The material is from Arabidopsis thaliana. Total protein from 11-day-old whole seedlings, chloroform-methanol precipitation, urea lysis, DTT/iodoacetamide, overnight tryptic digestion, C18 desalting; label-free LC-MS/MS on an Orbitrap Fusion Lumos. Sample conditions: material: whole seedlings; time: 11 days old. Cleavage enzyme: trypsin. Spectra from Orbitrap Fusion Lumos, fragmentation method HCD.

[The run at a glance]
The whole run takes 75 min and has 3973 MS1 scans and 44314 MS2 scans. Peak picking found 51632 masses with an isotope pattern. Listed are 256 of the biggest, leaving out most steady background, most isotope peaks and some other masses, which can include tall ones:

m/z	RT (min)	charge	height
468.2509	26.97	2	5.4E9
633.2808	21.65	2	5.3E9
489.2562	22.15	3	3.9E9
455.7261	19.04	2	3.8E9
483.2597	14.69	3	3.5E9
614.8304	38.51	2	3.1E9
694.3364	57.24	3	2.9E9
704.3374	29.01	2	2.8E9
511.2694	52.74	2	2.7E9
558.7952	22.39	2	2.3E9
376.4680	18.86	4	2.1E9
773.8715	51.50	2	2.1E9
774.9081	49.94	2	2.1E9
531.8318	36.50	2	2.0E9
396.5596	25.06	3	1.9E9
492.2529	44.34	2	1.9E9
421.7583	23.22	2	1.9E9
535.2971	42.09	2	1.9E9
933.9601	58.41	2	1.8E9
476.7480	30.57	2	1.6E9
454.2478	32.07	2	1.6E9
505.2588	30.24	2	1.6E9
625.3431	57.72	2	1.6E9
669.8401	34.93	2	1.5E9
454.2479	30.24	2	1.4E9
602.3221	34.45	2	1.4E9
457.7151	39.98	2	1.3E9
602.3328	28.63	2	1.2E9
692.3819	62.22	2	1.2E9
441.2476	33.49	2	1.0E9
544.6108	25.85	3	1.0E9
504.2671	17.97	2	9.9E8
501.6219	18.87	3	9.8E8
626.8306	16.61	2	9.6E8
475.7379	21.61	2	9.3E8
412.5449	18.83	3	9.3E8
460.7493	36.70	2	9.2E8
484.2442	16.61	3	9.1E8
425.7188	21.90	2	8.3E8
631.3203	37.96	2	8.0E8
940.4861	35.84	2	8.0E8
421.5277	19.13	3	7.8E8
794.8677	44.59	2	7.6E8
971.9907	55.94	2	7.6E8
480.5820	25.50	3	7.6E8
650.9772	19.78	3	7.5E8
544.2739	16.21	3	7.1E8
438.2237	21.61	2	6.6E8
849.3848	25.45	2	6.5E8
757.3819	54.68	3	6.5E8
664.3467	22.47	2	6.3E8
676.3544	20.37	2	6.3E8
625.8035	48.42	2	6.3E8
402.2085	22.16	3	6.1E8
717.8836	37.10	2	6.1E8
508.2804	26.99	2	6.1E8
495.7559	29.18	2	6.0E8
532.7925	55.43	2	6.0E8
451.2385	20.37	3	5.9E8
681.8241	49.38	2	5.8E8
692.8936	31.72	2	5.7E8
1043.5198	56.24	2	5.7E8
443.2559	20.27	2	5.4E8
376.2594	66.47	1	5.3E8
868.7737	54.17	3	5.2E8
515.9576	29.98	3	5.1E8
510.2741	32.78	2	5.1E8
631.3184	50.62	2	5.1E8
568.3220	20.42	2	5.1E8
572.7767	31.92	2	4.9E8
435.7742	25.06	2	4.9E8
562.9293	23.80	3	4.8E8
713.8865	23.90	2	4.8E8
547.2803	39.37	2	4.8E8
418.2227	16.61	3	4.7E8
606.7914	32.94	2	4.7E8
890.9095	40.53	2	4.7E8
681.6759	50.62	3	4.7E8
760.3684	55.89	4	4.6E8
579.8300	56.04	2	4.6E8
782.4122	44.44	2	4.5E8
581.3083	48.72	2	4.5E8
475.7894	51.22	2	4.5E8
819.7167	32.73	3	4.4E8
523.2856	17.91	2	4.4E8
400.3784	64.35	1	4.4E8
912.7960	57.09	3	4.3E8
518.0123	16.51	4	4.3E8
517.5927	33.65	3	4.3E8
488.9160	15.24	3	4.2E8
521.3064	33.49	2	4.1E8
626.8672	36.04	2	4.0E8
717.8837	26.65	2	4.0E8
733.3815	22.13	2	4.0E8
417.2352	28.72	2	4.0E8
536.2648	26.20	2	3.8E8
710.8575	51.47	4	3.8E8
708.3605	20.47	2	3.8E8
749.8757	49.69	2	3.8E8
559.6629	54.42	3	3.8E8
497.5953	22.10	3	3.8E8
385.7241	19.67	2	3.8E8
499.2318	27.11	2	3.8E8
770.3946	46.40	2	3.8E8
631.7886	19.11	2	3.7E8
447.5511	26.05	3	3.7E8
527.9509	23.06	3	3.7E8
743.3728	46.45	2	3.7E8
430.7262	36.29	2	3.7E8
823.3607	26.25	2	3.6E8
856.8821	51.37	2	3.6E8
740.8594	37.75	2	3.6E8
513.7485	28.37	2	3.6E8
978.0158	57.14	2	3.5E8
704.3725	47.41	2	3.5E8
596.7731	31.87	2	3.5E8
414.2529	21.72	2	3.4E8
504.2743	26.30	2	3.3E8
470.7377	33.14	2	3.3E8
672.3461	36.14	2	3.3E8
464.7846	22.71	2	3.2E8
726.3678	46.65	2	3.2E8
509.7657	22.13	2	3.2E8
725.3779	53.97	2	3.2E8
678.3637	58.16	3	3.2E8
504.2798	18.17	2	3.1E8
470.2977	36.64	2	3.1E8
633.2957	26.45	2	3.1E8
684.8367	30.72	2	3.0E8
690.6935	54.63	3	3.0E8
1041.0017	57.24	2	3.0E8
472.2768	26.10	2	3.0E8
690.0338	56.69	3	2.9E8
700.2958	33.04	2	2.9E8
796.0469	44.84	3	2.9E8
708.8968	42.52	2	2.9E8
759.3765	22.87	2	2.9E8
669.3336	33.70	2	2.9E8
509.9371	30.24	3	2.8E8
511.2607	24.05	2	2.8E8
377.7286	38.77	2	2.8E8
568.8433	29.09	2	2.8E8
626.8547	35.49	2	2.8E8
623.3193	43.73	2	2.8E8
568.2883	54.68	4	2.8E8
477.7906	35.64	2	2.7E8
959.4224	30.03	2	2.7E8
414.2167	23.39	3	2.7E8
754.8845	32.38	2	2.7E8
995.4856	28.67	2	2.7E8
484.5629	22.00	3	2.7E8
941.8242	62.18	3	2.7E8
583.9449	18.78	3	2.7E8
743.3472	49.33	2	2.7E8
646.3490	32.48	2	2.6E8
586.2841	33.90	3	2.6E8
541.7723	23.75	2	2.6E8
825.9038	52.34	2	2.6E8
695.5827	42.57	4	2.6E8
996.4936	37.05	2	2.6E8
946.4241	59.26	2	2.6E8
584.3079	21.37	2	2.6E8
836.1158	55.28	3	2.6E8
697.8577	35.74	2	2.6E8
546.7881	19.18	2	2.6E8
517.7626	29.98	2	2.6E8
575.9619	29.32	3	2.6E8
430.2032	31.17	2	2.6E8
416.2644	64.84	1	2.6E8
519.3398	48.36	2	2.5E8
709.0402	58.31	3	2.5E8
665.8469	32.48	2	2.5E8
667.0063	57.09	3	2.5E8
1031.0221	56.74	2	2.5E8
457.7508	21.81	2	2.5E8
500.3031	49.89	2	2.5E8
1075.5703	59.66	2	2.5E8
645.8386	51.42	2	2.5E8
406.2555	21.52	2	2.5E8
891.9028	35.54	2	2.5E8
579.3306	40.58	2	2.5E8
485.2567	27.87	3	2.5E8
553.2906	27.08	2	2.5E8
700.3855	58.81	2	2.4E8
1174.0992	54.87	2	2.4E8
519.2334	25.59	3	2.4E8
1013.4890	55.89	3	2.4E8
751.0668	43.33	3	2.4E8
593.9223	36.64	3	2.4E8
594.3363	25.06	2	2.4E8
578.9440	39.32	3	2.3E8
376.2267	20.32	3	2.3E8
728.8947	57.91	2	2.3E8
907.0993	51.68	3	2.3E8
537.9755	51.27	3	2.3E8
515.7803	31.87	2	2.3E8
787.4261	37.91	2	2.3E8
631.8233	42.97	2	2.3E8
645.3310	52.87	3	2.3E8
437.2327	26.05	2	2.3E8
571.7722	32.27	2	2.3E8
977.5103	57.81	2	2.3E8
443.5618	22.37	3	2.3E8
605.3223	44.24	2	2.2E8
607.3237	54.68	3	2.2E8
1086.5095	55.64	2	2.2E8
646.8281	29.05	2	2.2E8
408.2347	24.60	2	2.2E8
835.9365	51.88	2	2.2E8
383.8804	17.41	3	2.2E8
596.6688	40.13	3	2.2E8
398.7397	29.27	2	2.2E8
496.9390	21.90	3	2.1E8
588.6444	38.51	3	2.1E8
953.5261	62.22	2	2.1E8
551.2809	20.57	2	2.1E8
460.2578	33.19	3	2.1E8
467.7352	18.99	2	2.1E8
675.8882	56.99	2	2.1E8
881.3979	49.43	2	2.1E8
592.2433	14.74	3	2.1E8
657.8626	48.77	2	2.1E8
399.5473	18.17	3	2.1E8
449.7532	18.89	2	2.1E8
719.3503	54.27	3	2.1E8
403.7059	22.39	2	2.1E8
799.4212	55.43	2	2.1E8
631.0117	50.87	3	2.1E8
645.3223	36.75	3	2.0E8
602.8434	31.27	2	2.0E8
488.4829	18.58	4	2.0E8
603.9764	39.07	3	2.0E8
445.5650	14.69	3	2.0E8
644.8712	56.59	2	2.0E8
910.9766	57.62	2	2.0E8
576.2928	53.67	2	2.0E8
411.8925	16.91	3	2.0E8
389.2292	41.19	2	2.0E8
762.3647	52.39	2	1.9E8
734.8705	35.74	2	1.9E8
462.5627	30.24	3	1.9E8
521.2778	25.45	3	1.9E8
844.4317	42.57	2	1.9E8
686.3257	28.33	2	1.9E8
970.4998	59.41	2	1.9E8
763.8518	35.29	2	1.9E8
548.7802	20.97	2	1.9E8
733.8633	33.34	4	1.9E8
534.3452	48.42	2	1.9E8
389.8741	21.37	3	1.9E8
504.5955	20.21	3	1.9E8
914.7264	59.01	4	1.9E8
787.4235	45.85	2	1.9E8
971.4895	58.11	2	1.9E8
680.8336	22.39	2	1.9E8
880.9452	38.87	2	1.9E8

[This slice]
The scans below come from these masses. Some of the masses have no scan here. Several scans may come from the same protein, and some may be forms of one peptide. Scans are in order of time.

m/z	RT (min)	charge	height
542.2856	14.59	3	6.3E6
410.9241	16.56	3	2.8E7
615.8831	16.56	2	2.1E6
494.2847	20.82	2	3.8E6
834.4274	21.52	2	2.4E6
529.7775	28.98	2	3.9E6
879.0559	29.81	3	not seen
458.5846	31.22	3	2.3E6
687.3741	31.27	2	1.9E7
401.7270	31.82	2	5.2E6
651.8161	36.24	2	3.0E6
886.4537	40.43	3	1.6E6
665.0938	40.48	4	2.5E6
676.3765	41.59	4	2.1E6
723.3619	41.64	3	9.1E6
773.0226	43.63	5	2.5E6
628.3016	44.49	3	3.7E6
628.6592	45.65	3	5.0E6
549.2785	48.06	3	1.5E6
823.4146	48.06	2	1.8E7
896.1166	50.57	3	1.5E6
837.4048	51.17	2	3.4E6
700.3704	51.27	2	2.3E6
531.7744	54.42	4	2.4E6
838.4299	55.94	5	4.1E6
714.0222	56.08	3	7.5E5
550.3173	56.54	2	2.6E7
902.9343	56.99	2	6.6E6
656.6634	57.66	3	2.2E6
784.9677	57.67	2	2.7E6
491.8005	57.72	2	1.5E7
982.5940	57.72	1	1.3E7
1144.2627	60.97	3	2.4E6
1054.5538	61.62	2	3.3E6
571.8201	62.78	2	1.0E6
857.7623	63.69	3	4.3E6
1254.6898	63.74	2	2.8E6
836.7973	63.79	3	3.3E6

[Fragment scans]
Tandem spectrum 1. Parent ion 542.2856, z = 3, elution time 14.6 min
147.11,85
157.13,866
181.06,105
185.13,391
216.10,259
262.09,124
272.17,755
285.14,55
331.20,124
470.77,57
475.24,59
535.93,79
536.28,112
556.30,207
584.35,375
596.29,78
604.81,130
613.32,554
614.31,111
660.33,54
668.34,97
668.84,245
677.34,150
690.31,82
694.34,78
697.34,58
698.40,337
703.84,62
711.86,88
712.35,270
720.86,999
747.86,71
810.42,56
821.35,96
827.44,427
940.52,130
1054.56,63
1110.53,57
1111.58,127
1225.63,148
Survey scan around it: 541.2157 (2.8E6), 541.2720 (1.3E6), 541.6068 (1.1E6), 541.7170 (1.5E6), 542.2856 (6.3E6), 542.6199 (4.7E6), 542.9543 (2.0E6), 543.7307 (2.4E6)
Ions assigned: 147.11: y1 +K, 331.20: y3 +PS, 584.35: y5 +PR, 698.40: y6 +N, 827.44: y7 +E, 940.52: y8 +I, 470.77: y8^2, 1054.56: y9 +N, 556.30: y10^2 +G, 1225.63: y11 +N, 613.32: y11^2, 677.34: y12^2 +Q, 720.86: y13^2 +S, 185.13: b2 +AL, 810.42: y7-NH3, 604.81: y11-NH3^2, 668.34: y12-H2O^2, 668.84: y12-NH3^2, 711.86: y13-H2O^2, 712.35: y13-NH3^2, 157.13: a2, 216.10: SQ internal
Top hit: ALSQNGNIENPRPSK
Probability: 99%
From: Allene oxide cyclase 2, chloroplastic (AOC2, Q9LS02)

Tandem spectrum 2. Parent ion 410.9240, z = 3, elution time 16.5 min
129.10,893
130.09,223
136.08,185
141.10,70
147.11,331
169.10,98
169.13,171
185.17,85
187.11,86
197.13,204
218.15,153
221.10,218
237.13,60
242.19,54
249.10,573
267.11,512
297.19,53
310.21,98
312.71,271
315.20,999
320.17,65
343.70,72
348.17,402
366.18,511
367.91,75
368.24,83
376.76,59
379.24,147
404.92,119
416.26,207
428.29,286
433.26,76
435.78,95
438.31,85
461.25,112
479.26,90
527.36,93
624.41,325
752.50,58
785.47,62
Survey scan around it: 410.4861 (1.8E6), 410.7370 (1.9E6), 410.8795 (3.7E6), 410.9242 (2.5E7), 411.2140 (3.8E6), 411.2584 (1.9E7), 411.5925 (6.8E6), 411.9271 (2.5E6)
Ions assigned: 147.11: y1 +K, 218.15: y2 +A, 315.20: y3 +P, 428.29: y4 +I, 527.36: y5 +V, 624.41: y6 +P, 312.71: y6^2, 752.50: y7 +K, 376.76: y7^2, 367.91: y10^3 +HVI, 267.11: b2 +EH, 366.18: b3 +V, 479.26: b4 +I, 129.10: y1-H2O, 130.09: y1-NH3, 297.19: y3-H2O, 368.24: y7-NH3^2, 249.10: b2-H2O, 348.17: b3-H2O, 461.25: b4-H2O, 343.70: b6-H2O^2, 785.47: b7-H2O, 404.92: parent-H2O^3, 141.10: PA-CO internal, 169.10: PA internal, 169.13: PV-CO internal, 197.13: PV internal, 237.13: HV internal, 242.19: IK internal, 310.21: PVI internal, 438.31: VIKP internal
Top hit: EHVIKPVIPAK
Probability: 99%
From: S-adenosylmethionine synthase 3 (METK3, Q9SJL8)

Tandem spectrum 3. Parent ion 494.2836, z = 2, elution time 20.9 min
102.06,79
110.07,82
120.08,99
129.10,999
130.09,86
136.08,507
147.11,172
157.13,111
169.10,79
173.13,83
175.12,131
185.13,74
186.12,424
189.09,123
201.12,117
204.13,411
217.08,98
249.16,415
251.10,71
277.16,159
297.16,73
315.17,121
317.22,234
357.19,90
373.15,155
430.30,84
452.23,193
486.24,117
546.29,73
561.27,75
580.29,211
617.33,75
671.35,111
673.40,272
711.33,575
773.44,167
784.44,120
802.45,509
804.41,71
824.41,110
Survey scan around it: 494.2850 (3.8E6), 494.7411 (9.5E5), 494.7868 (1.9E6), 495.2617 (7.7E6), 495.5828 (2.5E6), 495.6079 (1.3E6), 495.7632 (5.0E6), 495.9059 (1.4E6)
Ions assigned: 147.11: y1 +K, 204.13: y2 +G, 317.22: y3 +I, 430.30: y4 +I, 673.40: y6 +GW, 802.45: y7 +E, 186.12: b2 +GK, 315.17: b3 +E, 671.35: b6 +GWI, 784.44: b7 +I, 129.10: y1-H2O, 130.09: y1-NH3, 169.10: b2-NH3, 297.16: b3-H2O, 357.19: GWI internal, 373.15: EGW internal, 486.24: EGWI internal, 102.06: immonium E
Top hit: GKEGWIIGK
Probability: 99%
From: Photosystem II stability/assembly factor HCF136, chloroplastic (HCF136, O82660)

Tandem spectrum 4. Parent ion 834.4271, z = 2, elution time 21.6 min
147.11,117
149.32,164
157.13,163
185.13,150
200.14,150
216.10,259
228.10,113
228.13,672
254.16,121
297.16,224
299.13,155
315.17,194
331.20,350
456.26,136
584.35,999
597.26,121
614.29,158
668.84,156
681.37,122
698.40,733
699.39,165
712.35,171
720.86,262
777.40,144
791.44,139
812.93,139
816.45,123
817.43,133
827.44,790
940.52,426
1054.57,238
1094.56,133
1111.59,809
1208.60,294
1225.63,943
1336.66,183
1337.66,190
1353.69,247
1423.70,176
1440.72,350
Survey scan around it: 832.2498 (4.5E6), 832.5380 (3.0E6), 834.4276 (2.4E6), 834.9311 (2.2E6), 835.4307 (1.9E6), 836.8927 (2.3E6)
Compared with scan 1, the neutral mass is about 43.00 Da heavier. Shared peaks include scan 1's y3, y5, y6, y7, y8, y9, y11 and y13^2. Shifted by that mass: scan 1's b2 to 228.13.
Ions assigned: 147.11: y1 +K, 331.20: y3 +PS, 584.35: y5 +PR, 698.40: y6 +N, 827.44: y7 +E, 940.52: y8 +I, 1054.57: y9 +N, 1111.59: y10 +G, 1225.63: y11 +N, 1353.69: y12 +Q, 1440.72: y13 +S, 720.86: y13^2, 777.40: y14^2 +L, 228.13: b2 +(carb)-AL, 315.17: b3 +S, 614.29: b6 +QNG, 1337.66: b12, 681.37: y6-NH3, 1094.56: y10-NH3, 1208.60: y11-NH3, 1336.66: y12-NH3, 668.84: y12-NH3^2, 1423.70: y13-NH3, 712.35: y13-NH3^2, 297.16: b3-H2O, 597.26: b6-NH3, 200.14: a2, 216.10: SQ internal
Top hit: (carb)-ALSQNGNIENPRPSK
Probability: 90%
From: Allene oxide cyclase 2, chloroplastic (AOC2, Q9LS02)

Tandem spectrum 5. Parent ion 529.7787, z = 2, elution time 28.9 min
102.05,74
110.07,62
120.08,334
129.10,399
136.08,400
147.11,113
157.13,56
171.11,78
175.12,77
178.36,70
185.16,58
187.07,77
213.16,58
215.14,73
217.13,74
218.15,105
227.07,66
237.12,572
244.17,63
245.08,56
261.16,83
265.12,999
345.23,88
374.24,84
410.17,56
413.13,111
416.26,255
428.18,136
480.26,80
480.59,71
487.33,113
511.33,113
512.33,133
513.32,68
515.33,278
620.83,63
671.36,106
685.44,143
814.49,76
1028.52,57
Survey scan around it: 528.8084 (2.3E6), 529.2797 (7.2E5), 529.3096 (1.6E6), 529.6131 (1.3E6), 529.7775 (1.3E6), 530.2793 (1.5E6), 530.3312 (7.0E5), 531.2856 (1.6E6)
Ions assigned: 175.12: y1 +R, 345.23: y3 +GI, 416.26: y4 +A, 515.33: y5 +V, 685.44: y7 +GL, 814.49: y8 +E, 245.08: b2 +ED, 227.07: b2-H2O, 413.13: b4-H2O, 102.05: a1
Top hit: EDEGLVAGIR
Probability: 99%
From: Probable cytosolic oligopeptidase A (CYOP, Q949P2)

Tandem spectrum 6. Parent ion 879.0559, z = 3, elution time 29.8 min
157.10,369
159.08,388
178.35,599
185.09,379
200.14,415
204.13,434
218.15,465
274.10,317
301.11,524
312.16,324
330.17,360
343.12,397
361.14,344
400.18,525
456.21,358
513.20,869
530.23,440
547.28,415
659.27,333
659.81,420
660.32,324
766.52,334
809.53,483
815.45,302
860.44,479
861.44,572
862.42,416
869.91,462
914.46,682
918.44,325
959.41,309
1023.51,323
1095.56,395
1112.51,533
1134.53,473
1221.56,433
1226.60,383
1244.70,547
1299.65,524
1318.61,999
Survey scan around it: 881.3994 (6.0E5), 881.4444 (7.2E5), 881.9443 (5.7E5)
Ions assigned: 218.15: y2 +AK, 547.28: y5 +EAE, 918.44: y8 +EEI, 1134.53: y10 +SE, 1221.56: y11 +S, 1318.61: y12 +P, 659.81: y12^2, 159.08: b2 +SA, 274.10: b3 +D, 361.14: b4 +S, 959.41: b10, 200.14: y2-H2O, 330.17: y3-NH3, 343.12: b4-H2O, 456.21: b5-H2O, 301.11: NAD internal
Top hit: SADSINADANPSSSPSSEEEIEAEAK
Probability: 90%
From: Ferredoxin-thioredoxin reductase subunit A1, chloroplastic (FTRA1, Q9FHL4)

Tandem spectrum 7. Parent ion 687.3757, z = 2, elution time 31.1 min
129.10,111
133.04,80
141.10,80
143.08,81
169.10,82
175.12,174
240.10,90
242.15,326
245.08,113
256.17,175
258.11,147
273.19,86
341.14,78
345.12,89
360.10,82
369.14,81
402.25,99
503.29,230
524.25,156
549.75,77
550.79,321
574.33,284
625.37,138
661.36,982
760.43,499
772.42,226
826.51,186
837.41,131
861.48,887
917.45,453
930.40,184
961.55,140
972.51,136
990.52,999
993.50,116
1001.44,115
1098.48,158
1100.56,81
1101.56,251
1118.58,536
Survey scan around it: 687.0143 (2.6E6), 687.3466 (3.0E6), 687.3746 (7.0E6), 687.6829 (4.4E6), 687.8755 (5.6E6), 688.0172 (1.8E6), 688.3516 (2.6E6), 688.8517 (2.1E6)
Ions assigned: 175.12: y1 +R, 402.25: y3 +LN, 503.29: y4 +T, 574.33: y5 +A, 661.36: y6 +S, 760.43: y7 +V, 861.48: y8 +T, 990.52: y9 +E, 1118.58: y10 +Q, 143.08: b2 +AA, 256.17: b3 +I, 1101.56: y10-NH3, 550.79: y10-H2O^2, 240.10: QE-H2O internal, 242.15: IQ internal, 258.11: QE internal
Top hit: AAIQETVSATLNR
Probability: 99%
From: Photosystem II stability/assembly factor HCF136, chloroplastic (HCF136, O82660)
Probable co-eluting peptide: KPTGLGAPPAAPASGFDGYER, 3+, precursor 687.01. Ions: 524.25: y4, 625.37: b7, 930.40: y8, 961.55: b11, 1001.44: y9, 1098.48: y10

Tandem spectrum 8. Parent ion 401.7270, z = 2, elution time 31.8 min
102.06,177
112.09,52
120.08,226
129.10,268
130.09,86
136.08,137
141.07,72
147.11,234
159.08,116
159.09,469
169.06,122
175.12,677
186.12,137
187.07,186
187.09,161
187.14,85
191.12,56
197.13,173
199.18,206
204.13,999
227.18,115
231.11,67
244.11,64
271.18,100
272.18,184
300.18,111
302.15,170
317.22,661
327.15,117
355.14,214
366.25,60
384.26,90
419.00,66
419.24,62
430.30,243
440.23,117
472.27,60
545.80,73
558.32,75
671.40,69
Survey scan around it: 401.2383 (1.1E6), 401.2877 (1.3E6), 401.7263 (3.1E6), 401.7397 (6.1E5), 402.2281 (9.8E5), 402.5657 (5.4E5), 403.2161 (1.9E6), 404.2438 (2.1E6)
Relative to scan 3, this peptide measures about 185.11 Da lighter. The peaks in common include scan 3's y1, y2, y3 and y4.
Ions assigned: 147.11: y1 +K, 204.13: y2 +G, 317.22: y3 +I, 430.30: y4 +I, 187.07: b2 +EG, 129.10: y1-H2O, 130.09: y1-NH3, 186.12: y2-H2O, 300.18: y5-NH3^2, 169.06: b2-H2O, 355.14: b3-H2O, 102.06: a1, 159.08: a2, 199.18: II-CO internal, 227.18: II internal, 244.11: GW internal, 159.09: immonium W
Top hit: EGWIIGK
Probability: 99%
From: Photosystem II stability/assembly factor HCF136, chloroplastic (HCF136, O82660)

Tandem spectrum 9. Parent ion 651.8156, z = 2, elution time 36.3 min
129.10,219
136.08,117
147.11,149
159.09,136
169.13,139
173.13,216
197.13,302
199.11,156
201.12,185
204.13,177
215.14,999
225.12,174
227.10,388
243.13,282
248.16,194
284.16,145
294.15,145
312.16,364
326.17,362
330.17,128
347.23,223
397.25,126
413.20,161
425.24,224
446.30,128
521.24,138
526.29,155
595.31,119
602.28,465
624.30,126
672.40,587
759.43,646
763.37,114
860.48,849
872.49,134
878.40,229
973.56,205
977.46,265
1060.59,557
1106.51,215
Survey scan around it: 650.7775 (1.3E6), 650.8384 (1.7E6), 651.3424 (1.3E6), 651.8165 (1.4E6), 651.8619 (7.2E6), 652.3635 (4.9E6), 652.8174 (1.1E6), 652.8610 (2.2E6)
Ions assigned: 147.11: y1 +K, 204.13: y2 +G, 521.24: y5 +GME, 763.37: y7 +LE, 878.40: y8 +D, 977.46: y9 +V, 1106.51: y10 +E, 602.28: y11^2 +P, 197.13: b2 +VP, 326.17: b3 +E, 425.24: b4 +V, 129.10: y1-H2O, 169.13: a2, 397.25: a4
Top hit: VPEVDLEGMEGK
Probability: 99%
From: Ferredoxin-thioredoxin reductase subunit A1, chloroplastic (FTRA1, Q9FHL4)
Probable co-eluting peptide: ELSLTSPEVVTK, 2+, precursor 651.86. Ions: 243.13: b2, 248.16: y2, 330.17: b3, 347.23: y3, 446.30: y4, 672.40: y6, 759.43: y7, 860.48: y8, 973.56: y9, 1060.59: y10

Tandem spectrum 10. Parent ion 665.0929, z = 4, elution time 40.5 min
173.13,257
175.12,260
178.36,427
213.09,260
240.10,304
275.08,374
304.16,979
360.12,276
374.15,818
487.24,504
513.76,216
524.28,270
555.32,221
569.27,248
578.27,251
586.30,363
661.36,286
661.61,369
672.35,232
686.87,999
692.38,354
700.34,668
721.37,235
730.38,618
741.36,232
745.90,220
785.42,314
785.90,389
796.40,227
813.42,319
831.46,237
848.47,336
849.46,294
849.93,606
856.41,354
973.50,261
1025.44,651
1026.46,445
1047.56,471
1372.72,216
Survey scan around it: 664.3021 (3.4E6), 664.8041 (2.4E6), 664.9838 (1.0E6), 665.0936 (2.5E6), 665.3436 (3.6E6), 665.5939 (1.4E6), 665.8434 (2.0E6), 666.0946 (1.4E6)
Ions assigned: 555.32: y5, 692.38: y6 +H, 848.47: y8 +GV, 1047.56: y10 +AQ, 524.28: y10^2, 1372.72: y13 +PDI, 686.87: y13^2, 730.38: y14^2 +S, 275.08: b2 +C(cam)N, 374.15: b3 +V, 487.24: b4 +L, 586.30: b5 +V, 700.34: b6 +N, 813.42: b7 +I, 721.37: y14-H2O^2, 785.90: y15-NH3^2, 849.93: y16-NH3^2, 569.27: b5-NH3, 796.40: b7-NH3, 672.35: a6, 213.09: PD internal
Top hit: C(cam)NVLVNIEQQSPDIAQGVHGHLTK
Probability: 99%
From: S-adenosylmethionine synthase 3 (METK3, Q9SJL8)

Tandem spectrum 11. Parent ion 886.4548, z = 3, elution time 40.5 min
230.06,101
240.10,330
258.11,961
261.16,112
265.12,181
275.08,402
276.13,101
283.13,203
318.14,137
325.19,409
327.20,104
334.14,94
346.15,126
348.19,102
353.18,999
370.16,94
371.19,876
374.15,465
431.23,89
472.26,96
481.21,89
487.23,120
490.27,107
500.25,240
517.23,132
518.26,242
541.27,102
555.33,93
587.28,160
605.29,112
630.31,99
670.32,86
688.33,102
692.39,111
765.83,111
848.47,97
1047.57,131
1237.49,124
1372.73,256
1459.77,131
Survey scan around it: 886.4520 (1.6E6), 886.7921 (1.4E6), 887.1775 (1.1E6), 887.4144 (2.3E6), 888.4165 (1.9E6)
The same neutral mass as scan 10, at another charge and at about the same time. Shared peaks include that scan's b2, b3, b4, y5, y6, y8, y10 and y13.
Ions assigned: 555.33: y5, 692.39: y6 +H, 848.47: y8 +GV, 1047.57: y10 +AQ, 1372.73: y13 +PDI, 1459.77: y14 +S, 275.08: b2 +C(cam)N, 374.15: b3 +V, 487.23: b4 +L, 346.15: a3, 327.20: NVL internal, 353.18: IEQ-H2O internal, 371.19: IEQ internal
Top hit: C(cam)NVLVNIEQQSPDIAQGVHGHLTK
Probability: 90%
From: S-adenosylmethionine synthase 3 (METK3, Q9SJL8)

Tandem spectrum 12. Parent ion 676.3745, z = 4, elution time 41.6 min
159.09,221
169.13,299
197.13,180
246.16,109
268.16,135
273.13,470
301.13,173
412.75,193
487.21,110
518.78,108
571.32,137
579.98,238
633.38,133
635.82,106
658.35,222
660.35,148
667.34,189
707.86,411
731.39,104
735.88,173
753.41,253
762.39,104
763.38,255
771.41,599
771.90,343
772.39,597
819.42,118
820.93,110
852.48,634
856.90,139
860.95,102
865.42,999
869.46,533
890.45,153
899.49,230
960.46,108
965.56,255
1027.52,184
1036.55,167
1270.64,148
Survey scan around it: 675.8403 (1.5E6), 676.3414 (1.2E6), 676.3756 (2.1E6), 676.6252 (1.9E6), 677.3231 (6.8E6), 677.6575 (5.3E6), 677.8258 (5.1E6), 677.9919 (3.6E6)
Ions assigned: 819.42: y7, 890.45: y8 +A, 1027.52: y9 +H, 1270.64: y12 +SGV, 635.82: y12^2, 735.88: y14^2 +TV, 820.93: y16^2 +VA, 869.46: y17^2 +P, 579.98: y17^3, 753.41: b7, 852.48: b8 +V, 965.56: b9 +I, 762.39: y15-H2O^2, 268.16: PVA internal
Top hit: LPEKADVVIPVATVSGVHATINTNEK
Probability: 90%
From: hypothetical protein (AT9943_LOCUS7317, A0A7G2EBX1)
Probable co-eluting peptide: NWWEGSAYHQLSPVEAR, 3+, precursor 677.32. Ions: 246.16: y2, 301.13: b2, 487.21: b3, 571.32: y5, 658.35: y6, 899.49: y8, 1036.55: y9

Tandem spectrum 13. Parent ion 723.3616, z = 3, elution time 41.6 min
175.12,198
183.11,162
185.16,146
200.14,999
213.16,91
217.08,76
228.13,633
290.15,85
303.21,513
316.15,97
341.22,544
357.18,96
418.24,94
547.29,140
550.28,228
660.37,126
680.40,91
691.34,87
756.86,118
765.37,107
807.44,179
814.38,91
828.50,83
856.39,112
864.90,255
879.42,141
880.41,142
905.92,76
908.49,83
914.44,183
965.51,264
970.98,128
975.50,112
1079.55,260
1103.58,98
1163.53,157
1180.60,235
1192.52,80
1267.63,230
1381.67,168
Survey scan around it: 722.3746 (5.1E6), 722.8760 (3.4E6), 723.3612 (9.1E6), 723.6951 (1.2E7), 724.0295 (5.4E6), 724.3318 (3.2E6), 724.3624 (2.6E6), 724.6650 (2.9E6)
Ions assigned: 175.12: y1 +R, 303.21: y2 +K, 418.24: y3 +D, 547.29: y4 +E, 660.37: y5 +I, 807.44: y6 +F, 908.49: y7 +T, 965.51: y8 +G, 1079.55: y9 +N, 1180.60: y10 +T, 1267.63: y11 +S, 1381.67: y12 +N, 691.34: y12^2, 756.86: y13^2 +M, 814.38: y14^2 +D, 864.90: y15^2 +T, 914.44: y16^2 +V, 970.98: y17^2 +L, 228.13: b2 +NL, 341.22: b3 +L, 856.39: y15-NH3^2, 905.92: y16-NH3^2, 200.14: a2, 185.16: LV-CO internal, 213.16: LV internal, 217.08: TD internal, 316.15: VTD internal
Top hit: NLLVTDMNSTNGTFIEDKR
Probability: 99%
From: hypothetical protein (AT9943_LOCUS7317, A0A7G2EBX1)

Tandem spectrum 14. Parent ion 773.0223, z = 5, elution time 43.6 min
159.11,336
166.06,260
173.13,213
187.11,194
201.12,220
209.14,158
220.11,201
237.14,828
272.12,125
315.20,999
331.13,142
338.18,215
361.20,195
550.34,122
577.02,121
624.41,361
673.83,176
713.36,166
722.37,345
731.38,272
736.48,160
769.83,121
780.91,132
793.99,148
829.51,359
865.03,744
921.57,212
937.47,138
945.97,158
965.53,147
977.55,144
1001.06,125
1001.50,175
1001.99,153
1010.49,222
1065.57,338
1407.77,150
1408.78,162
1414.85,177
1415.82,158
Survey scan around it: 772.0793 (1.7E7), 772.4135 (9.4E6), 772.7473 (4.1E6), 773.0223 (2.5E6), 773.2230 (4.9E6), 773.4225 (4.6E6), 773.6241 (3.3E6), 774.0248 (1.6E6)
Ions assigned: 315.20: y3 +PAK, 624.41: y6 +PVI, 736.48: y13^2, 793.99: y14^2 +D, 829.51: y15^2 +A, 865.03: y16^2 +A, 577.02: y16^3, 921.57: y17^2 +I, 237.14: b2 +VH, 338.18: b3 +T, 550.34: b5 +VL, 731.38: b13^2, 780.91: b14^2 +V, 945.97: b17^2 +TND, 1010.49: b18^2 +E, 201.12: y2-NH3, 722.37: b13-H2O^2, 209.14: a2, 331.13: TND internal
Top hit: VHTVLISTQHDETVTNDEIAADLKEHVIKPVIPAK
Probability: 90%
From: S-adenosylmethionine synthase 3 (METK3, Q9SJL8)

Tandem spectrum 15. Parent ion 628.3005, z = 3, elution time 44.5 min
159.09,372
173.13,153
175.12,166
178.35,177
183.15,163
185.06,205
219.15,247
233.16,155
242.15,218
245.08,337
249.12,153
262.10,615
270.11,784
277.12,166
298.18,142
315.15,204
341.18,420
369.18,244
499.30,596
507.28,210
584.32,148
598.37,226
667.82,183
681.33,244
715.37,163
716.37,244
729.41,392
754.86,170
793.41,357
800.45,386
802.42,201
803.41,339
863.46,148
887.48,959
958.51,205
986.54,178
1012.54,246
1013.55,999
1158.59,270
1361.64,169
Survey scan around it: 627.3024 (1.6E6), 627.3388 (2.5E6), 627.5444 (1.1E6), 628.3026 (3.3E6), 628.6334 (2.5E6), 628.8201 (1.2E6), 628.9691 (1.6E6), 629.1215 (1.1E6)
Ions assigned: 262.10: y2 +DQ, 584.32: b5, 1361.64: b11, 681.33: b11^2, 754.86: b12^2 +F, 245.08: y2-NH3, 219.15: a2
Top hit: FVSHLKEDEFEFIDQ
Probability: 90%
From: Ferredoxin-thioredoxin reductase subunit A1, chloroplastic (FTRA1, Q9FHL4)

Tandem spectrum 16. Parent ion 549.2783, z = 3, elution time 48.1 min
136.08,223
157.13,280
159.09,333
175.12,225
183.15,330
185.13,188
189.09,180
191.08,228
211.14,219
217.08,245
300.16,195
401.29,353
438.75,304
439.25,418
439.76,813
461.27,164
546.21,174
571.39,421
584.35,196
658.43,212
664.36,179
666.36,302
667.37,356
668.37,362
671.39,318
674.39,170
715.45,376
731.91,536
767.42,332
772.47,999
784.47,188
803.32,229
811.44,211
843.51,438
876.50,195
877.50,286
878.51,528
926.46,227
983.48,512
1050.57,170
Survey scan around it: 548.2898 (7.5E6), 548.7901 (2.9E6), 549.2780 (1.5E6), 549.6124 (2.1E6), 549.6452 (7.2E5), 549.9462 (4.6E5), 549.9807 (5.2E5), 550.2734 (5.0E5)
Ions assigned: 175.12: y1 +R, 401.29: y3 +LL, 571.39: y5 +GI, 658.43: y6 +S, 715.45: y7 +G, 772.47: y8 +G, 843.51: y9 +A, 217.08: b2 +SE, 546.21: b5 +EEA, 803.32: b7 +WA, 189.09: a2, 159.09: immonium W
Top hit: SEEEAWAAGGSGILLR
Probability: 99%
From: Photosystem II stability/assembly factor HCF136, chloroplastic (HCF136, O82660)

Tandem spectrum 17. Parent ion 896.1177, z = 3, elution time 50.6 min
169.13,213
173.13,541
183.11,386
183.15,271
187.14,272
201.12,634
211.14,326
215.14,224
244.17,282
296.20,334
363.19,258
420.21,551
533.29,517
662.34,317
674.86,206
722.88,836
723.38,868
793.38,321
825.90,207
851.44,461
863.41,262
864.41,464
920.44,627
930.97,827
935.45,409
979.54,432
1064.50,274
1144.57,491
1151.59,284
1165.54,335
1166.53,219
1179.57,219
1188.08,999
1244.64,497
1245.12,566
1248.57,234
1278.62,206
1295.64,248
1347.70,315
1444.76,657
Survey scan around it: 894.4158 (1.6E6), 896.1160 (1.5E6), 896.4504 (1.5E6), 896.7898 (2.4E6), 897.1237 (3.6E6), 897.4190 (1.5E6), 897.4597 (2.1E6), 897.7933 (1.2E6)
Ions assigned: 851.44: y7, 979.54: y8 +K, 1151.59: y10 +GD, 1347.70: y12 +PV, 1444.76: y13 +P, 722.88: y13^2, 211.14: b2 +LP, 1278.62: y23-NH3^2, 183.15: a2, 723.38: y13^2 iso1
Top hit: LPVAQMVC(cam)NQTPPVGDKPSLMTFR
Probability: 90%
From: Probable cytosolic oligopeptidase A (CYOP, Q949P2)
Probable co-eluting peptide: VTLSGNQQPIRTDITEAAMELGSEK, 3+, precursor 896.79. Ions: 201.12: b2, 363.19: y3, 420.21: y4, 533.29: y5, 662.34: y6, 793.38: y7, 864.41: y8, 935.45: y9, 1165.54: y11

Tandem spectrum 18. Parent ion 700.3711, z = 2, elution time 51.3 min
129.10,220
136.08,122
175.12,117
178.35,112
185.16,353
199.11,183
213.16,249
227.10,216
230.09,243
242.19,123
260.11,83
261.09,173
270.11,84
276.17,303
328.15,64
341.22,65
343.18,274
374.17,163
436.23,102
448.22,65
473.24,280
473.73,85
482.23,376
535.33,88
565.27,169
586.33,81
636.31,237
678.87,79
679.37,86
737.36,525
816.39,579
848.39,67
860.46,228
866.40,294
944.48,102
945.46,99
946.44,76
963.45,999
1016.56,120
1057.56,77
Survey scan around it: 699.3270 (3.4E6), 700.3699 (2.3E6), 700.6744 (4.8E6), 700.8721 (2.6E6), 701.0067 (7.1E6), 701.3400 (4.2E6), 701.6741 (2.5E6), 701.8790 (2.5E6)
Ions assigned: 175.12: y1 +R, 276.17: y2 +T, 448.22: y4 +GD, 816.39: y8, 944.48: y9 +K, 1057.56: y10 +L, 230.09: b1 +(carb)-W, 343.18: b2 +L
Top hit: (carb)-WLLKPVGDGDTR
Probability: 90%
From: hypothetical protein (AT9943_LOCUS7317, A0A7G2EBX1)

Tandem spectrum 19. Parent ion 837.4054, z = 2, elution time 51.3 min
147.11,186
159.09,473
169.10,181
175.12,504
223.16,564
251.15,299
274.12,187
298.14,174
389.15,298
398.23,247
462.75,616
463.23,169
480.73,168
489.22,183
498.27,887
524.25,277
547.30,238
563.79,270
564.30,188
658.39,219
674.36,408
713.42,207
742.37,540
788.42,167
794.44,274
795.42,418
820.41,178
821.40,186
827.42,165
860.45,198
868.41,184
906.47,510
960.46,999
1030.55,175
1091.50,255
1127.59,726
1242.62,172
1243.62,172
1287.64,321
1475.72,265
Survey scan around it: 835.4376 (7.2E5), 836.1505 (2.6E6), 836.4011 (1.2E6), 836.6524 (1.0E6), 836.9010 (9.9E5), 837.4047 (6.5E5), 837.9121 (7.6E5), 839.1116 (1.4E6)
Ions assigned: 147.11: y1 +K, 1127.59: y10, 564.30: y10^2, 1242.62: y11 +D, 159.09: immonium W, 1243.62: y11 iso1
Top hit: SASWDPAVQDIEDLK
Probability: 90%
From: Probable cytosolic oligopeptidase A (CYOP, Q949P2)

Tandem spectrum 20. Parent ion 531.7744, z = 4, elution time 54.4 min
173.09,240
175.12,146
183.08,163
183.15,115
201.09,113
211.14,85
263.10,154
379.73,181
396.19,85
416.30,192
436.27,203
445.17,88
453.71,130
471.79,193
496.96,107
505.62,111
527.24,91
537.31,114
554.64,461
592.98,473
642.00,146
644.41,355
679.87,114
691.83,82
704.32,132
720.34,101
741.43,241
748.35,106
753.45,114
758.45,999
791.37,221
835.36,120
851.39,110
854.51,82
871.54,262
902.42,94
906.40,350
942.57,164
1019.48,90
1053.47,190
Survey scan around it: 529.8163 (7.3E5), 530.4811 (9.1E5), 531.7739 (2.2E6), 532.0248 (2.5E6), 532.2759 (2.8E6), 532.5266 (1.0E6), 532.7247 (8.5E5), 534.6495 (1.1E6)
Ions assigned: 175.12: y1 +R, 416.30: y3 +LK, 644.41: y5 +LD, 758.45: y6 +N, 379.73: y6^2, 871.54: y7 +I, 436.27: y7^2, 942.57: y8 +A, 471.79: y8^2, 537.31: y9^2 +M, 679.87: y12^2 +PGM, 505.62: y13^3 +R, 554.64: y14^3 +F, 592.98: y15^3 +D, 642.00: y16^3 +F, 201.09: b2 +EA, 741.43: y6-NH3, 854.51: y7-NH3, 183.08: b2-H2O, 445.17: b4-H2O, 748.35: b6-H2O, 902.42: b8-H2O, 173.09: a2, 263.10: FD internal
Top hit: EAFDFRPGMMAINLDLKR
Probability: 99%
From: S-adenosylmethionine synthase 3 (METK3, Q9SJL8)

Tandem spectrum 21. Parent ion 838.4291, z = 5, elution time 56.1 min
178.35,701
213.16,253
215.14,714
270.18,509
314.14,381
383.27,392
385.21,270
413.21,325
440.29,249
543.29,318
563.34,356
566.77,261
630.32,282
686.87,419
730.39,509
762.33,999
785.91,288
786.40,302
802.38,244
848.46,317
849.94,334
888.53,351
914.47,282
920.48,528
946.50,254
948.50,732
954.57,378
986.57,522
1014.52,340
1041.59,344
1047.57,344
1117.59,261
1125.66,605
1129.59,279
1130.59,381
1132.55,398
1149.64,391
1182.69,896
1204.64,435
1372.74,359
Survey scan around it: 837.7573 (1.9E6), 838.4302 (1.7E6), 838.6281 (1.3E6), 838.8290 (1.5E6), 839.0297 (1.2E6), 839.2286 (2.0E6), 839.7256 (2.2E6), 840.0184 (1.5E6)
Relative to scan 10, this peptide measures about 1530.77 Da heavier. Shared peaks include that scan's y10, y13, y13^2 and y14^2.
Ions assigned: 1047.57: y10, 1372.74: y13 +PDI, 686.87: y13^2, 730.39: y14^2 +S, 785.91: y15-NH3^2, 914.47: b9-H2O, 215.14: a2, 270.18: VGL internal, 385.21: DVGL internal, 413.21: SPDI internal, 440.29: LVNI internal
Top hit: EIGFISADVGLDADKC(cam)NVLVNIEQQSPDIAQGVHGHLTK
Probability: 60%
From: S-adenosylmethionine synthase 3 (METK3, Q9SJL8), if the peptide is right

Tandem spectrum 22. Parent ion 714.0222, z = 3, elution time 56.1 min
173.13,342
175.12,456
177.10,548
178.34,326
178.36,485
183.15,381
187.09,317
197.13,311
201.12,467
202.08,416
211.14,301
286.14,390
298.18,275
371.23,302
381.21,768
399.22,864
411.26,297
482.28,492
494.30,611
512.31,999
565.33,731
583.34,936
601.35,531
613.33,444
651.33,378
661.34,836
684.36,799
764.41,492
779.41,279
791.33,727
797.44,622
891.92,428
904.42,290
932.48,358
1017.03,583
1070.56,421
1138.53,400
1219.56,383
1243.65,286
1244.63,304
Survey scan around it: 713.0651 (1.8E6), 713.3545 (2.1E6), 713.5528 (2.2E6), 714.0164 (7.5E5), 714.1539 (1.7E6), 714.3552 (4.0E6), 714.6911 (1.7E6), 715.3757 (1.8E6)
Ions assigned: -
Top hit: no confident match

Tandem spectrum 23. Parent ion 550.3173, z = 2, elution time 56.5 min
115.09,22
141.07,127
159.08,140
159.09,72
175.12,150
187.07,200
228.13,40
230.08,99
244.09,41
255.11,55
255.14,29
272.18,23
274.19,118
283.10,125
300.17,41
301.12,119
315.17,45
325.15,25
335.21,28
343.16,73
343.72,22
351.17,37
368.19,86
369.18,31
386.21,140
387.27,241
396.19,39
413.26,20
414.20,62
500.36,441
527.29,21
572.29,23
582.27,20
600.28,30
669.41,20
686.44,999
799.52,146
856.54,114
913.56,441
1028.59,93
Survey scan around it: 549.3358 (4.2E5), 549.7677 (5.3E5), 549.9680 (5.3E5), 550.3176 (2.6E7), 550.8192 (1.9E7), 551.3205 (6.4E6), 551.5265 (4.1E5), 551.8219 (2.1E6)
Ions assigned: 175.12: y1 +R, 274.19: y2 +V, 387.27: y3 +L, 500.36: y4 +L, 686.44: y5 +W, 343.72: y5^2, 799.52: y6 +L, 856.54: y7 +G, 913.56: y8 +G, 1028.59: y9 +D, 187.07: b2 +AD, 244.09: b3 +G, 301.12: b4 +G, 600.28: b6 +LW, 669.41: y5-NH3, 335.21: y5-NH3^2, 283.10: b4-H2O, 396.19: b5-H2O, 582.27: b6-H2O, 159.08: a2, 572.29: a6, 228.13: GGL internal, 230.08: DGG internal, 272.18: LW-CO internal, 300.17: LW internal, 343.16: DGGL internal, 413.26: LWL internal, 159.09: immonium W
Top hit: ADGGLWLLVR
Probability: 99%
From: Photosystem II stability/assembly factor HCF136, chloroplastic (HCF136, O82660)

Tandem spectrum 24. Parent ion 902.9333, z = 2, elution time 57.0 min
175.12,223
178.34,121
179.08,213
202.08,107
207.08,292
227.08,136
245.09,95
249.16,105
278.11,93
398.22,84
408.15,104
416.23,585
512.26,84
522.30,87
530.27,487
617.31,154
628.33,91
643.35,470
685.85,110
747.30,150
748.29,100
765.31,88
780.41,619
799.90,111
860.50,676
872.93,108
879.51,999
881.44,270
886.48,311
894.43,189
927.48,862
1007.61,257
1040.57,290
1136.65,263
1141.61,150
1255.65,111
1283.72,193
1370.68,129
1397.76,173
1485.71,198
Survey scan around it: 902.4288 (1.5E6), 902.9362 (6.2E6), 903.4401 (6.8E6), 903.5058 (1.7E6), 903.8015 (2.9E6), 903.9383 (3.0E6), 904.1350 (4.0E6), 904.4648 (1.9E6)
Ions assigned: 175.12: y1 +R, 416.23: y4 +PSG, 530.27: y5 +N, 643.35: y6 +L, 780.41: y7 +H, 927.48: y8 +F, 1040.57: y9 +I, 1141.61: y10 +T, 1255.65: y11 +N, 628.33: y11^2, 1370.68: y12 +D, 685.85: y12^2, 1485.71: y13 +D, 799.90: y14^2 +L, 207.08: b1 +(carb)-Y, 765.31: b6, 398.22: y4-H2O, 512.26: y5-H2O, 747.30: b6-H2O, 179.08: a1, 894.43: parent-NH3^2
Top hit: (carb)-YLDDNTIFHLNPSGR
Probability: 85%
From: S-adenosylmethionine synthase 3 (METK3, Q9SJL8)

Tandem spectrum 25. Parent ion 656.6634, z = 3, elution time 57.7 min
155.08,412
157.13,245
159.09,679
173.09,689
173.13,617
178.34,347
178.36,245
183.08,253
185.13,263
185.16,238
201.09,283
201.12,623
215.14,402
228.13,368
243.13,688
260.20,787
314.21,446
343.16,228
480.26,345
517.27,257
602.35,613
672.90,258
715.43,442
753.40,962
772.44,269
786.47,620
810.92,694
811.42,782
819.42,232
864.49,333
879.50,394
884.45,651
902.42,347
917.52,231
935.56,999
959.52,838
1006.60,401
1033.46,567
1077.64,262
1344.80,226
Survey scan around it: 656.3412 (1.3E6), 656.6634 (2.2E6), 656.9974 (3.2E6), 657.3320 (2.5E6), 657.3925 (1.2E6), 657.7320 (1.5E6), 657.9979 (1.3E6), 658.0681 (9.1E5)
Against scan 20, this peptide measures about 156.10 Da lighter. Recurring here: scan 20's b2. Shifted by that mass: that scan's y3 to 260.20 (y2 here), y6 to 602.35 (y5 here), y7 to 715.43 (y6 here), y8 to 786.47 (y7 here).
Ions assigned: 260.20: y2 +LK, 602.35: y5 +NLD, 715.43: y6 +I, 786.47: y7 +A, 917.52: y8 +M, 753.40: y13^2, 810.92: y14^2 +D, 884.45: y15^2 +F, 201.09: b2 +EA, 183.08: b2-H2O, 902.42: b8-H2O, 1033.46: b9-H2O, 173.09: a2, 343.16: NLD internal, 811.42: y14^2 iso1
Top hit: EAFDFRPGMMAINLDLK
Probability: 99%
From: S-adenosylmethionine synthase 3 (METK3, Q9SJL8)
Probable co-eluting peptide: SLLALQGPLAAPVLQHLTK, 3+, precursor 657.40. Ions: 201.12: b2, 314.21: b3, 935.56: y8, 1006.60: y9, 1077.64: y10, 1344.80: y13

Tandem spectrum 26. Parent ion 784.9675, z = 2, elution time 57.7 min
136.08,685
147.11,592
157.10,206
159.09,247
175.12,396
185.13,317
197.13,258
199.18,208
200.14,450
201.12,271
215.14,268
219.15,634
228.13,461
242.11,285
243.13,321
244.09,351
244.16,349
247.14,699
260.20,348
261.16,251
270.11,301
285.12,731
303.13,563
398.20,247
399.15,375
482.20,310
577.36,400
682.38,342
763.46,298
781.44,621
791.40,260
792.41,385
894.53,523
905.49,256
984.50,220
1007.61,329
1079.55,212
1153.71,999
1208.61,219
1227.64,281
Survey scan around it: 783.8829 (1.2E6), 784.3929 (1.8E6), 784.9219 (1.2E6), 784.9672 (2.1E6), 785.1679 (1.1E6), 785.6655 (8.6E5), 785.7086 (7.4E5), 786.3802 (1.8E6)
Ions assigned: 147.11: y1 +K, 260.20: y2 +I, 1153.71: y10, 577.36: y10^2, 303.13: b3 +(carb)-TGT, 984.50: b9, 285.12: b3-H2O, 398.20: b4-H2O, 682.38: PDKDIL internal
Top hit: (carb)-TGTIPDKDILVLIK
Probability: 35%
From: S-adenosylmethionine synthase 3 (METK3, Q9SJL8), if the peptide is right

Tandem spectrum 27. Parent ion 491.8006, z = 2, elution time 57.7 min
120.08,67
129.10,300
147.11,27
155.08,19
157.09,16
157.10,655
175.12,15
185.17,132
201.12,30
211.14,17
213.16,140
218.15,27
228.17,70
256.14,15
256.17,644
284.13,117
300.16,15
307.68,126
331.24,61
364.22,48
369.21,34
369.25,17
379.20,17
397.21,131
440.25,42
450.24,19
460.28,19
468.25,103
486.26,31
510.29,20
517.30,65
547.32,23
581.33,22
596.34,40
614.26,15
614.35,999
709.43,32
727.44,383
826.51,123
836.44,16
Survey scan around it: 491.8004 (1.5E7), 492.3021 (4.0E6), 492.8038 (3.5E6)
Ions assigned: 147.11: y1 +K, 218.15: y2 +A, 331.24: y3 +L, 460.28: y4 +E, 517.30: y5 +G, 614.35: y6 +P, 307.68: y6^2, 727.44: y7 +L, 364.22: y7^2, 826.51: y8 +V, 157.10: b1 +(carb)-L, 256.17: b2 +V, 369.25: b3 +L, 201.12: y2-NH3, 596.34: y6-H2O, 709.43: y7-H2O, 129.10: a1, 228.17: a2, 155.08: PG internal, 185.17: VL-CO internal, 211.14: LP internal, 213.16: VL internal, 284.13: PGE internal, 300.16: GEL internal, 397.21: LPGE internal, 468.25: PGELA internal
Top hit: (carb)-LVLPGELAK
Probability: 85%
From: Histone H2B.3 (At2g28720, Q9SI96) (or a close relative)

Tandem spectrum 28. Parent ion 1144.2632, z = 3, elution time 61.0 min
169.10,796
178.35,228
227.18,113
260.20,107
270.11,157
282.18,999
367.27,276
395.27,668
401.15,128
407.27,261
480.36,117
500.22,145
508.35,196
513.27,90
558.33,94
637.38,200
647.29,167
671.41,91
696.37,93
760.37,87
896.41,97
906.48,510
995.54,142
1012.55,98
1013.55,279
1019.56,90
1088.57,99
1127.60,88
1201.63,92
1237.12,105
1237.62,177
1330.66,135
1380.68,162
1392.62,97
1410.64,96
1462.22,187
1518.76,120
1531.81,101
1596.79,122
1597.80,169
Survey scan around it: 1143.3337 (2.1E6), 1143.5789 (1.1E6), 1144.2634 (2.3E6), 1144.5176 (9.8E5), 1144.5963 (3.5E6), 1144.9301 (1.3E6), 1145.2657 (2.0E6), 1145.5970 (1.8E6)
Ions assigned: 260.20: y2 +IK, 407.27: y3 +F, 637.38: y5 +MV, 906.48: y8 +PGD, 1019.56: y9 +L, 1531.81: y14, 1201.63: y21^2, 1237.12: y22^2 +A, 1380.68: y25^2 +TAD, 1462.22: y26^2 +Y, 1518.76: y27^2 +L, 169.10: b2 +PA, 282.18: b3 +I, 395.27: b4 +L, 508.35: b5 +L, 671.41: b6 +Y, 367.27: a4, 480.36: a5, 227.18: IL internal, 270.11: PGD internal, 401.15: PGDM internal, 500.22: PGDMV internal, 513.27: PLSSQ internal, 647.29: PGDMVF internal, 1237.62: y22^2 iso1
Top hit: PAILLYTADAGENWDRIPLSSQLPGDMVFIK
Probability: 90%
From: Photosystem II stability/assembly factor HCF136, chloroplastic (HCF136, O82660)

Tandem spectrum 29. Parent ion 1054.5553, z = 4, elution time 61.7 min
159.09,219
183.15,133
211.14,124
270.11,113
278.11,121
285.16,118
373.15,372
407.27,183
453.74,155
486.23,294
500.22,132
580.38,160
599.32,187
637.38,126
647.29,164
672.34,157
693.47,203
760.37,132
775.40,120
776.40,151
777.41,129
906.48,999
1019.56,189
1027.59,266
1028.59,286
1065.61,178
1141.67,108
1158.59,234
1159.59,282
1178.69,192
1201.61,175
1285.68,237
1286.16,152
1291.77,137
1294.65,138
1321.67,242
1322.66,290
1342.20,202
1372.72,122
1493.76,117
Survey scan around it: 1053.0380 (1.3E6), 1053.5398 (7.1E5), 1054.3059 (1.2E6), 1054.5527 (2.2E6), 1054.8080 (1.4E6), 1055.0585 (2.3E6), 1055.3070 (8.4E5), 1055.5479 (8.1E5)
Ions assigned: 407.27: y3 +FIK, 637.38: y5 +MV, 906.48: y8 +PGD, 453.74: y8^2, 1019.56: y9 +L, 1321.67: y12 +SSQ, 1201.61: y21^2, 1294.65: y23^2 +DA, 373.15: b3 +EGW, 486.23: b4 +I, 599.32: b5 +I, 1065.61: b10, 1178.69: b11 +L, 1291.77: b12 +L, 1342.20: b24^2, 183.15: IP-CO internal, 211.14: IP internal, 270.11: PGD internal, 500.22: PGDMV internal, 647.29: PGDMVF internal, 159.09: immonium W, 1322.66: y12 iso1
Top hit: EGWIIGKPAILLYTADAGENWDRIPLSSQLPGDMVFIK as its M+1 isotope
Probability: 85%
From: Photosystem II stability/assembly factor HCF136, chloroplastic (HCF136, O82660)

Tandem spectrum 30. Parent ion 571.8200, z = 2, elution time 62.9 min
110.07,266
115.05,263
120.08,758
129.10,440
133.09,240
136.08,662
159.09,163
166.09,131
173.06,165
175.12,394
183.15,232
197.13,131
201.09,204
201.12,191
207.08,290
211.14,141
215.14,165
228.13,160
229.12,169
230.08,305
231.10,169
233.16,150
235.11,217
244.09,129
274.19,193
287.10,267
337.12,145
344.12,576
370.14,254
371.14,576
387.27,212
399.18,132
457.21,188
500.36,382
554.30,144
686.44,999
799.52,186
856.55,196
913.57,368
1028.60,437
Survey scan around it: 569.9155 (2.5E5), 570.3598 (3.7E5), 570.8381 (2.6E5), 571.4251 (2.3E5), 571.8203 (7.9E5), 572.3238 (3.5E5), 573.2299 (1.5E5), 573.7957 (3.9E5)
Against scan 23, the neutral mass is about 43.01 Da heavier. Shared peaks include scan 23's y2, y3, y4, y5, y6, y7, y8 and y9. Shifted by that mass: scan 23's b2 to 230.08, b3 to 287.10, b4 to 344.12.
Ions assigned: 175.12: y1 +R, 274.19: y2 +V, 387.27: y3 +L, 500.36: y4 +L, 686.44: y5 +W, 799.52: y6 +L, 856.55: y7 +G, 913.57: y8 +G, 1028.60: y9 +D, 115.05: b1 +(carb)-A, 230.08: b2 +D, 287.10: b3 +G, 344.12: b4 +G, 457.21: b5 +L, 173.06: DG internal, 228.13: GGL internal, 159.09: immonium W
Top hit: (carb)-ADGGLWLLVR
Probability: 90%
From: Photosystem II stability/assembly factor HCF136, chloroplastic (HCF136, O82660)

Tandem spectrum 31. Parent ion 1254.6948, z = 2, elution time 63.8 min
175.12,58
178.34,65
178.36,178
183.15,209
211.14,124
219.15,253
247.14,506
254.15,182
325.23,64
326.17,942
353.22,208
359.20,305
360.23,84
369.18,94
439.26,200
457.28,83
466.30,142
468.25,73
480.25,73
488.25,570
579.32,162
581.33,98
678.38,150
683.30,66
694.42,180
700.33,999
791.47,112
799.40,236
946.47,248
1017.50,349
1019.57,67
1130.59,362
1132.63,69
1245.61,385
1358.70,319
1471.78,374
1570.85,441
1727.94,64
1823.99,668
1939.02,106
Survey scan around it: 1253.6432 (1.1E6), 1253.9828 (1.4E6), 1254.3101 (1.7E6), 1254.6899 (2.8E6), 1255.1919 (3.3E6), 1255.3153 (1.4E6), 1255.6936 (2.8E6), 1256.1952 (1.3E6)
Ions assigned: 175.12: y1 +R, 359.20: y3 +PS, 488.25: y4 +E, 700.33: y6 +PD, 799.40: y7 +V, 946.47: y8 +F, 1017.50: y9 +A, 1130.59: y10 +I, 1245.61: y11 +D, 1358.70: y12 +L, 1471.78: y13 +L, 1570.85: y14 +V, 1823.99: y17 +PGV, 1939.02: y18 +D, 247.14: b2 +VF, 360.23: b3 +L, 457.28: b4 +P, 683.30: y6-NH3, 219.15: a2, 183.15: LP-CO internal, 211.14: LP internal, 254.15: PGV internal, 326.17: PID internal, 353.22: PGVV internal, 369.18: DPGV internal, 439.26: LPID internal, 466.30: PGVVL internal, 480.25: PIDPG internal, 579.32: PIDPGV internal
Top hit: VFLPIDPGVVLLDIAFVPDEPSR
Probability: 99%
From: Photosystem II stability/assembly factor HCF136, chloroplastic (HCF136, O82660)

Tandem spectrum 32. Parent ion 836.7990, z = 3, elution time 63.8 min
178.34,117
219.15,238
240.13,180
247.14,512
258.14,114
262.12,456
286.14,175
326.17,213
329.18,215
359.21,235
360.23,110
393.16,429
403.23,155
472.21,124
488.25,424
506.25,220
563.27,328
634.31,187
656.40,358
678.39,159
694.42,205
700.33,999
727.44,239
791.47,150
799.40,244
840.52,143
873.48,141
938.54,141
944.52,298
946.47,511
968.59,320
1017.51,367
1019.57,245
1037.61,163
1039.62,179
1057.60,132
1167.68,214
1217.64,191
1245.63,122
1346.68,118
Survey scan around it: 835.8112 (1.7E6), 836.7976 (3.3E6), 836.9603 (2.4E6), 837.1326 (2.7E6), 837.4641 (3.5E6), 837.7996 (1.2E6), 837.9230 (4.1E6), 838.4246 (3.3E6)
Same neutral mass as scan 31, in a different charge state and at about the same time. Recurring here: scan 31's b3, y3, y4, y6, y7, y8, y9 and y11.
Ions assigned: 359.21: y3 +PSR, 488.25: y4 +E, 700.33: y6 +PD, 799.40: y7 +V, 946.47: y8 +F, 1017.51: y9 +A, 1245.63: y11 +DI, 247.14: b2 +VF, 360.23: b3 +L, 938.54: b9, 1037.61: b10 +V, 219.15: a2, 326.17: PID internal
Top hit: VFLPIDPGVVLLDIAFVPDEPSR
Probability: 99%
From: Photosystem II stability/assembly factor HCF136, chloroplastic (HCF136, O82660)

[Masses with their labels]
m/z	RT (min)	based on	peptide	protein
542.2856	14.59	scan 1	ALSQNGNIENPRPSK	AOC2
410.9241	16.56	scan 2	EHVIKPVIPAK	METK3
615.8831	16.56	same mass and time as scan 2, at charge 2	EHVIKPVIPAK	METK3
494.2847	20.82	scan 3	GKEGWIIGK	HCF136
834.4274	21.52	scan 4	(carb)-ALSQNGNIENPRPSK	AOC2
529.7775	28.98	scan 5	EDEGLVAGIR	CYOP
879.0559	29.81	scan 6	SADSINADANPSSSPSSEEEIEAEAK	FTRA1
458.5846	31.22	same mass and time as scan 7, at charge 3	AAIQETVSATLNR	HCF136
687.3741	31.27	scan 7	AAIQETVSATLNR	HCF136
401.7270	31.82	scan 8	EGWIIGK	HCF136
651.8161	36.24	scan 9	VPEVDLEGMEGK	FTRA1
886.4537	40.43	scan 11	C(cam)NVLVNIEQQSPDIAQGVHGHLTK	METK3
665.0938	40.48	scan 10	C(cam)NVLVNIEQQSPDIAQGVHGHLTK	METK3
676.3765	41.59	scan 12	LPEKADVVIPVATVSGVHATINTNEK	hypothetical protein (A0A7G2EBX1)
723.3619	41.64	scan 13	NLLVTDMNSTNGTFIEDKR	hypothetical protein (A0A7G2EBX1)
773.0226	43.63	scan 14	VHTVLISTQHDETVTNDEIAADLKEHVIKPVIPAK	METK3
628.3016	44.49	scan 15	FVSHLKEDEFEFIDQ	FTRA1
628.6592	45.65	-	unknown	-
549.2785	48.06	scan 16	SEEEAWAAGGSGILLR	HCF136
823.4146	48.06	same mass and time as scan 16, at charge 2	SEEEAWAAGGSGILLR	HCF136
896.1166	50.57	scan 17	LPVAQMVC(cam)NQTPPVGDKPSLMTFR	CYOP
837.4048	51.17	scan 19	SASWDPAVQDIEDLK	CYOP
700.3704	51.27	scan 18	(carb)-WLLKPVGDGDTR	hypothetical protein (A0A7G2EBX1)
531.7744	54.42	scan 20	EAFDFRPGMMAINLDLKR	METK3
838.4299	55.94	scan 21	EIGFISADVGLDADKC(cam)NVLVNIEQQSPDIAQGVHGHLTK (uncertain)	METK3, if the peptide is right
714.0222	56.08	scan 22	unknown	-
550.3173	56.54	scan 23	ADGGLWLLVR	HCF136
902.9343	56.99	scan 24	(carb)-YLDDNTIFHLNPSGR	METK3
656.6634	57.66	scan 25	EAFDFRPGMMAINLDLK	METK3
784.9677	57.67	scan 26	(carb)-TGTIPDKDILVLIK (only a guess)	METK3, if the peptide is right
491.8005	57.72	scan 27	(carb)-LVLPGELAK	At2g28720 (or a close relative)
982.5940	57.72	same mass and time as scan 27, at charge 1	(carb)-LVLPGELAK	At2g28720 (or a close relative)
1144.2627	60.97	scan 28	PAILLYTADAGENWDRIPLSSQLPGDMVFIK	HCF136
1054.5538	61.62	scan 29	EGWIIGKPAILLYTADAGENWDRIPLSSQLPGDMVFIK as its M+1 isotope	HCF136
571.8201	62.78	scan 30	(carb)-ADGGLWLLVR	HCF136
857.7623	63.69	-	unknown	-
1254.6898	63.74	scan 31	VFLPIDPGVVLLDIAFVPDEPSR	HCF136
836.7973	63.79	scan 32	VFLPIDPGVVLLDIAFVPDEPSR	HCF136

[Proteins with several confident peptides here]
- Scans 2, 10, 11, 14, 20, 24 and 25: 6 peptides of S-adenosylmethionine synthase 3 (METK3, Q9SJL8). These scans cover residues 90-113, 188-237 and 339-356 of its 390 residues. Scans 21 and 26 may belong here too.
- Scans 3, 7, 8, 16, 23, 28, 29, 30, 31 and 32: 8 peptides of Photosystem II stability/assembly factor HCF136, chloroplastic (HCF136, O82660). These scans cover residues 88-110, 154-193, 221-233, 298-307 and 342-357 of its 403 residues.
- Scans 5, 17 and 19: 3 peptides of Probable cytosolic oligopeptidase A (CYOP, Q949P2). These scans cover residues 310-324, 453-476 and 496-505 of its 701 residues.
- Scans 6, 9 and 15: 3 peptides of Ferredoxin-thioredoxin reductase subunit A1, chloroplastic (FTRA1, Q9FHL4). These scans cover residues 76-101, 122-133 and 168-182 of its 182 residues.
- Scans 12, 13 and 18: 3 peptides of hypothetical protein (AT9943_LOCUS7317, A0A7G2EBX1). These scans cover residues 718-729 and 753-797 of its 840 residues.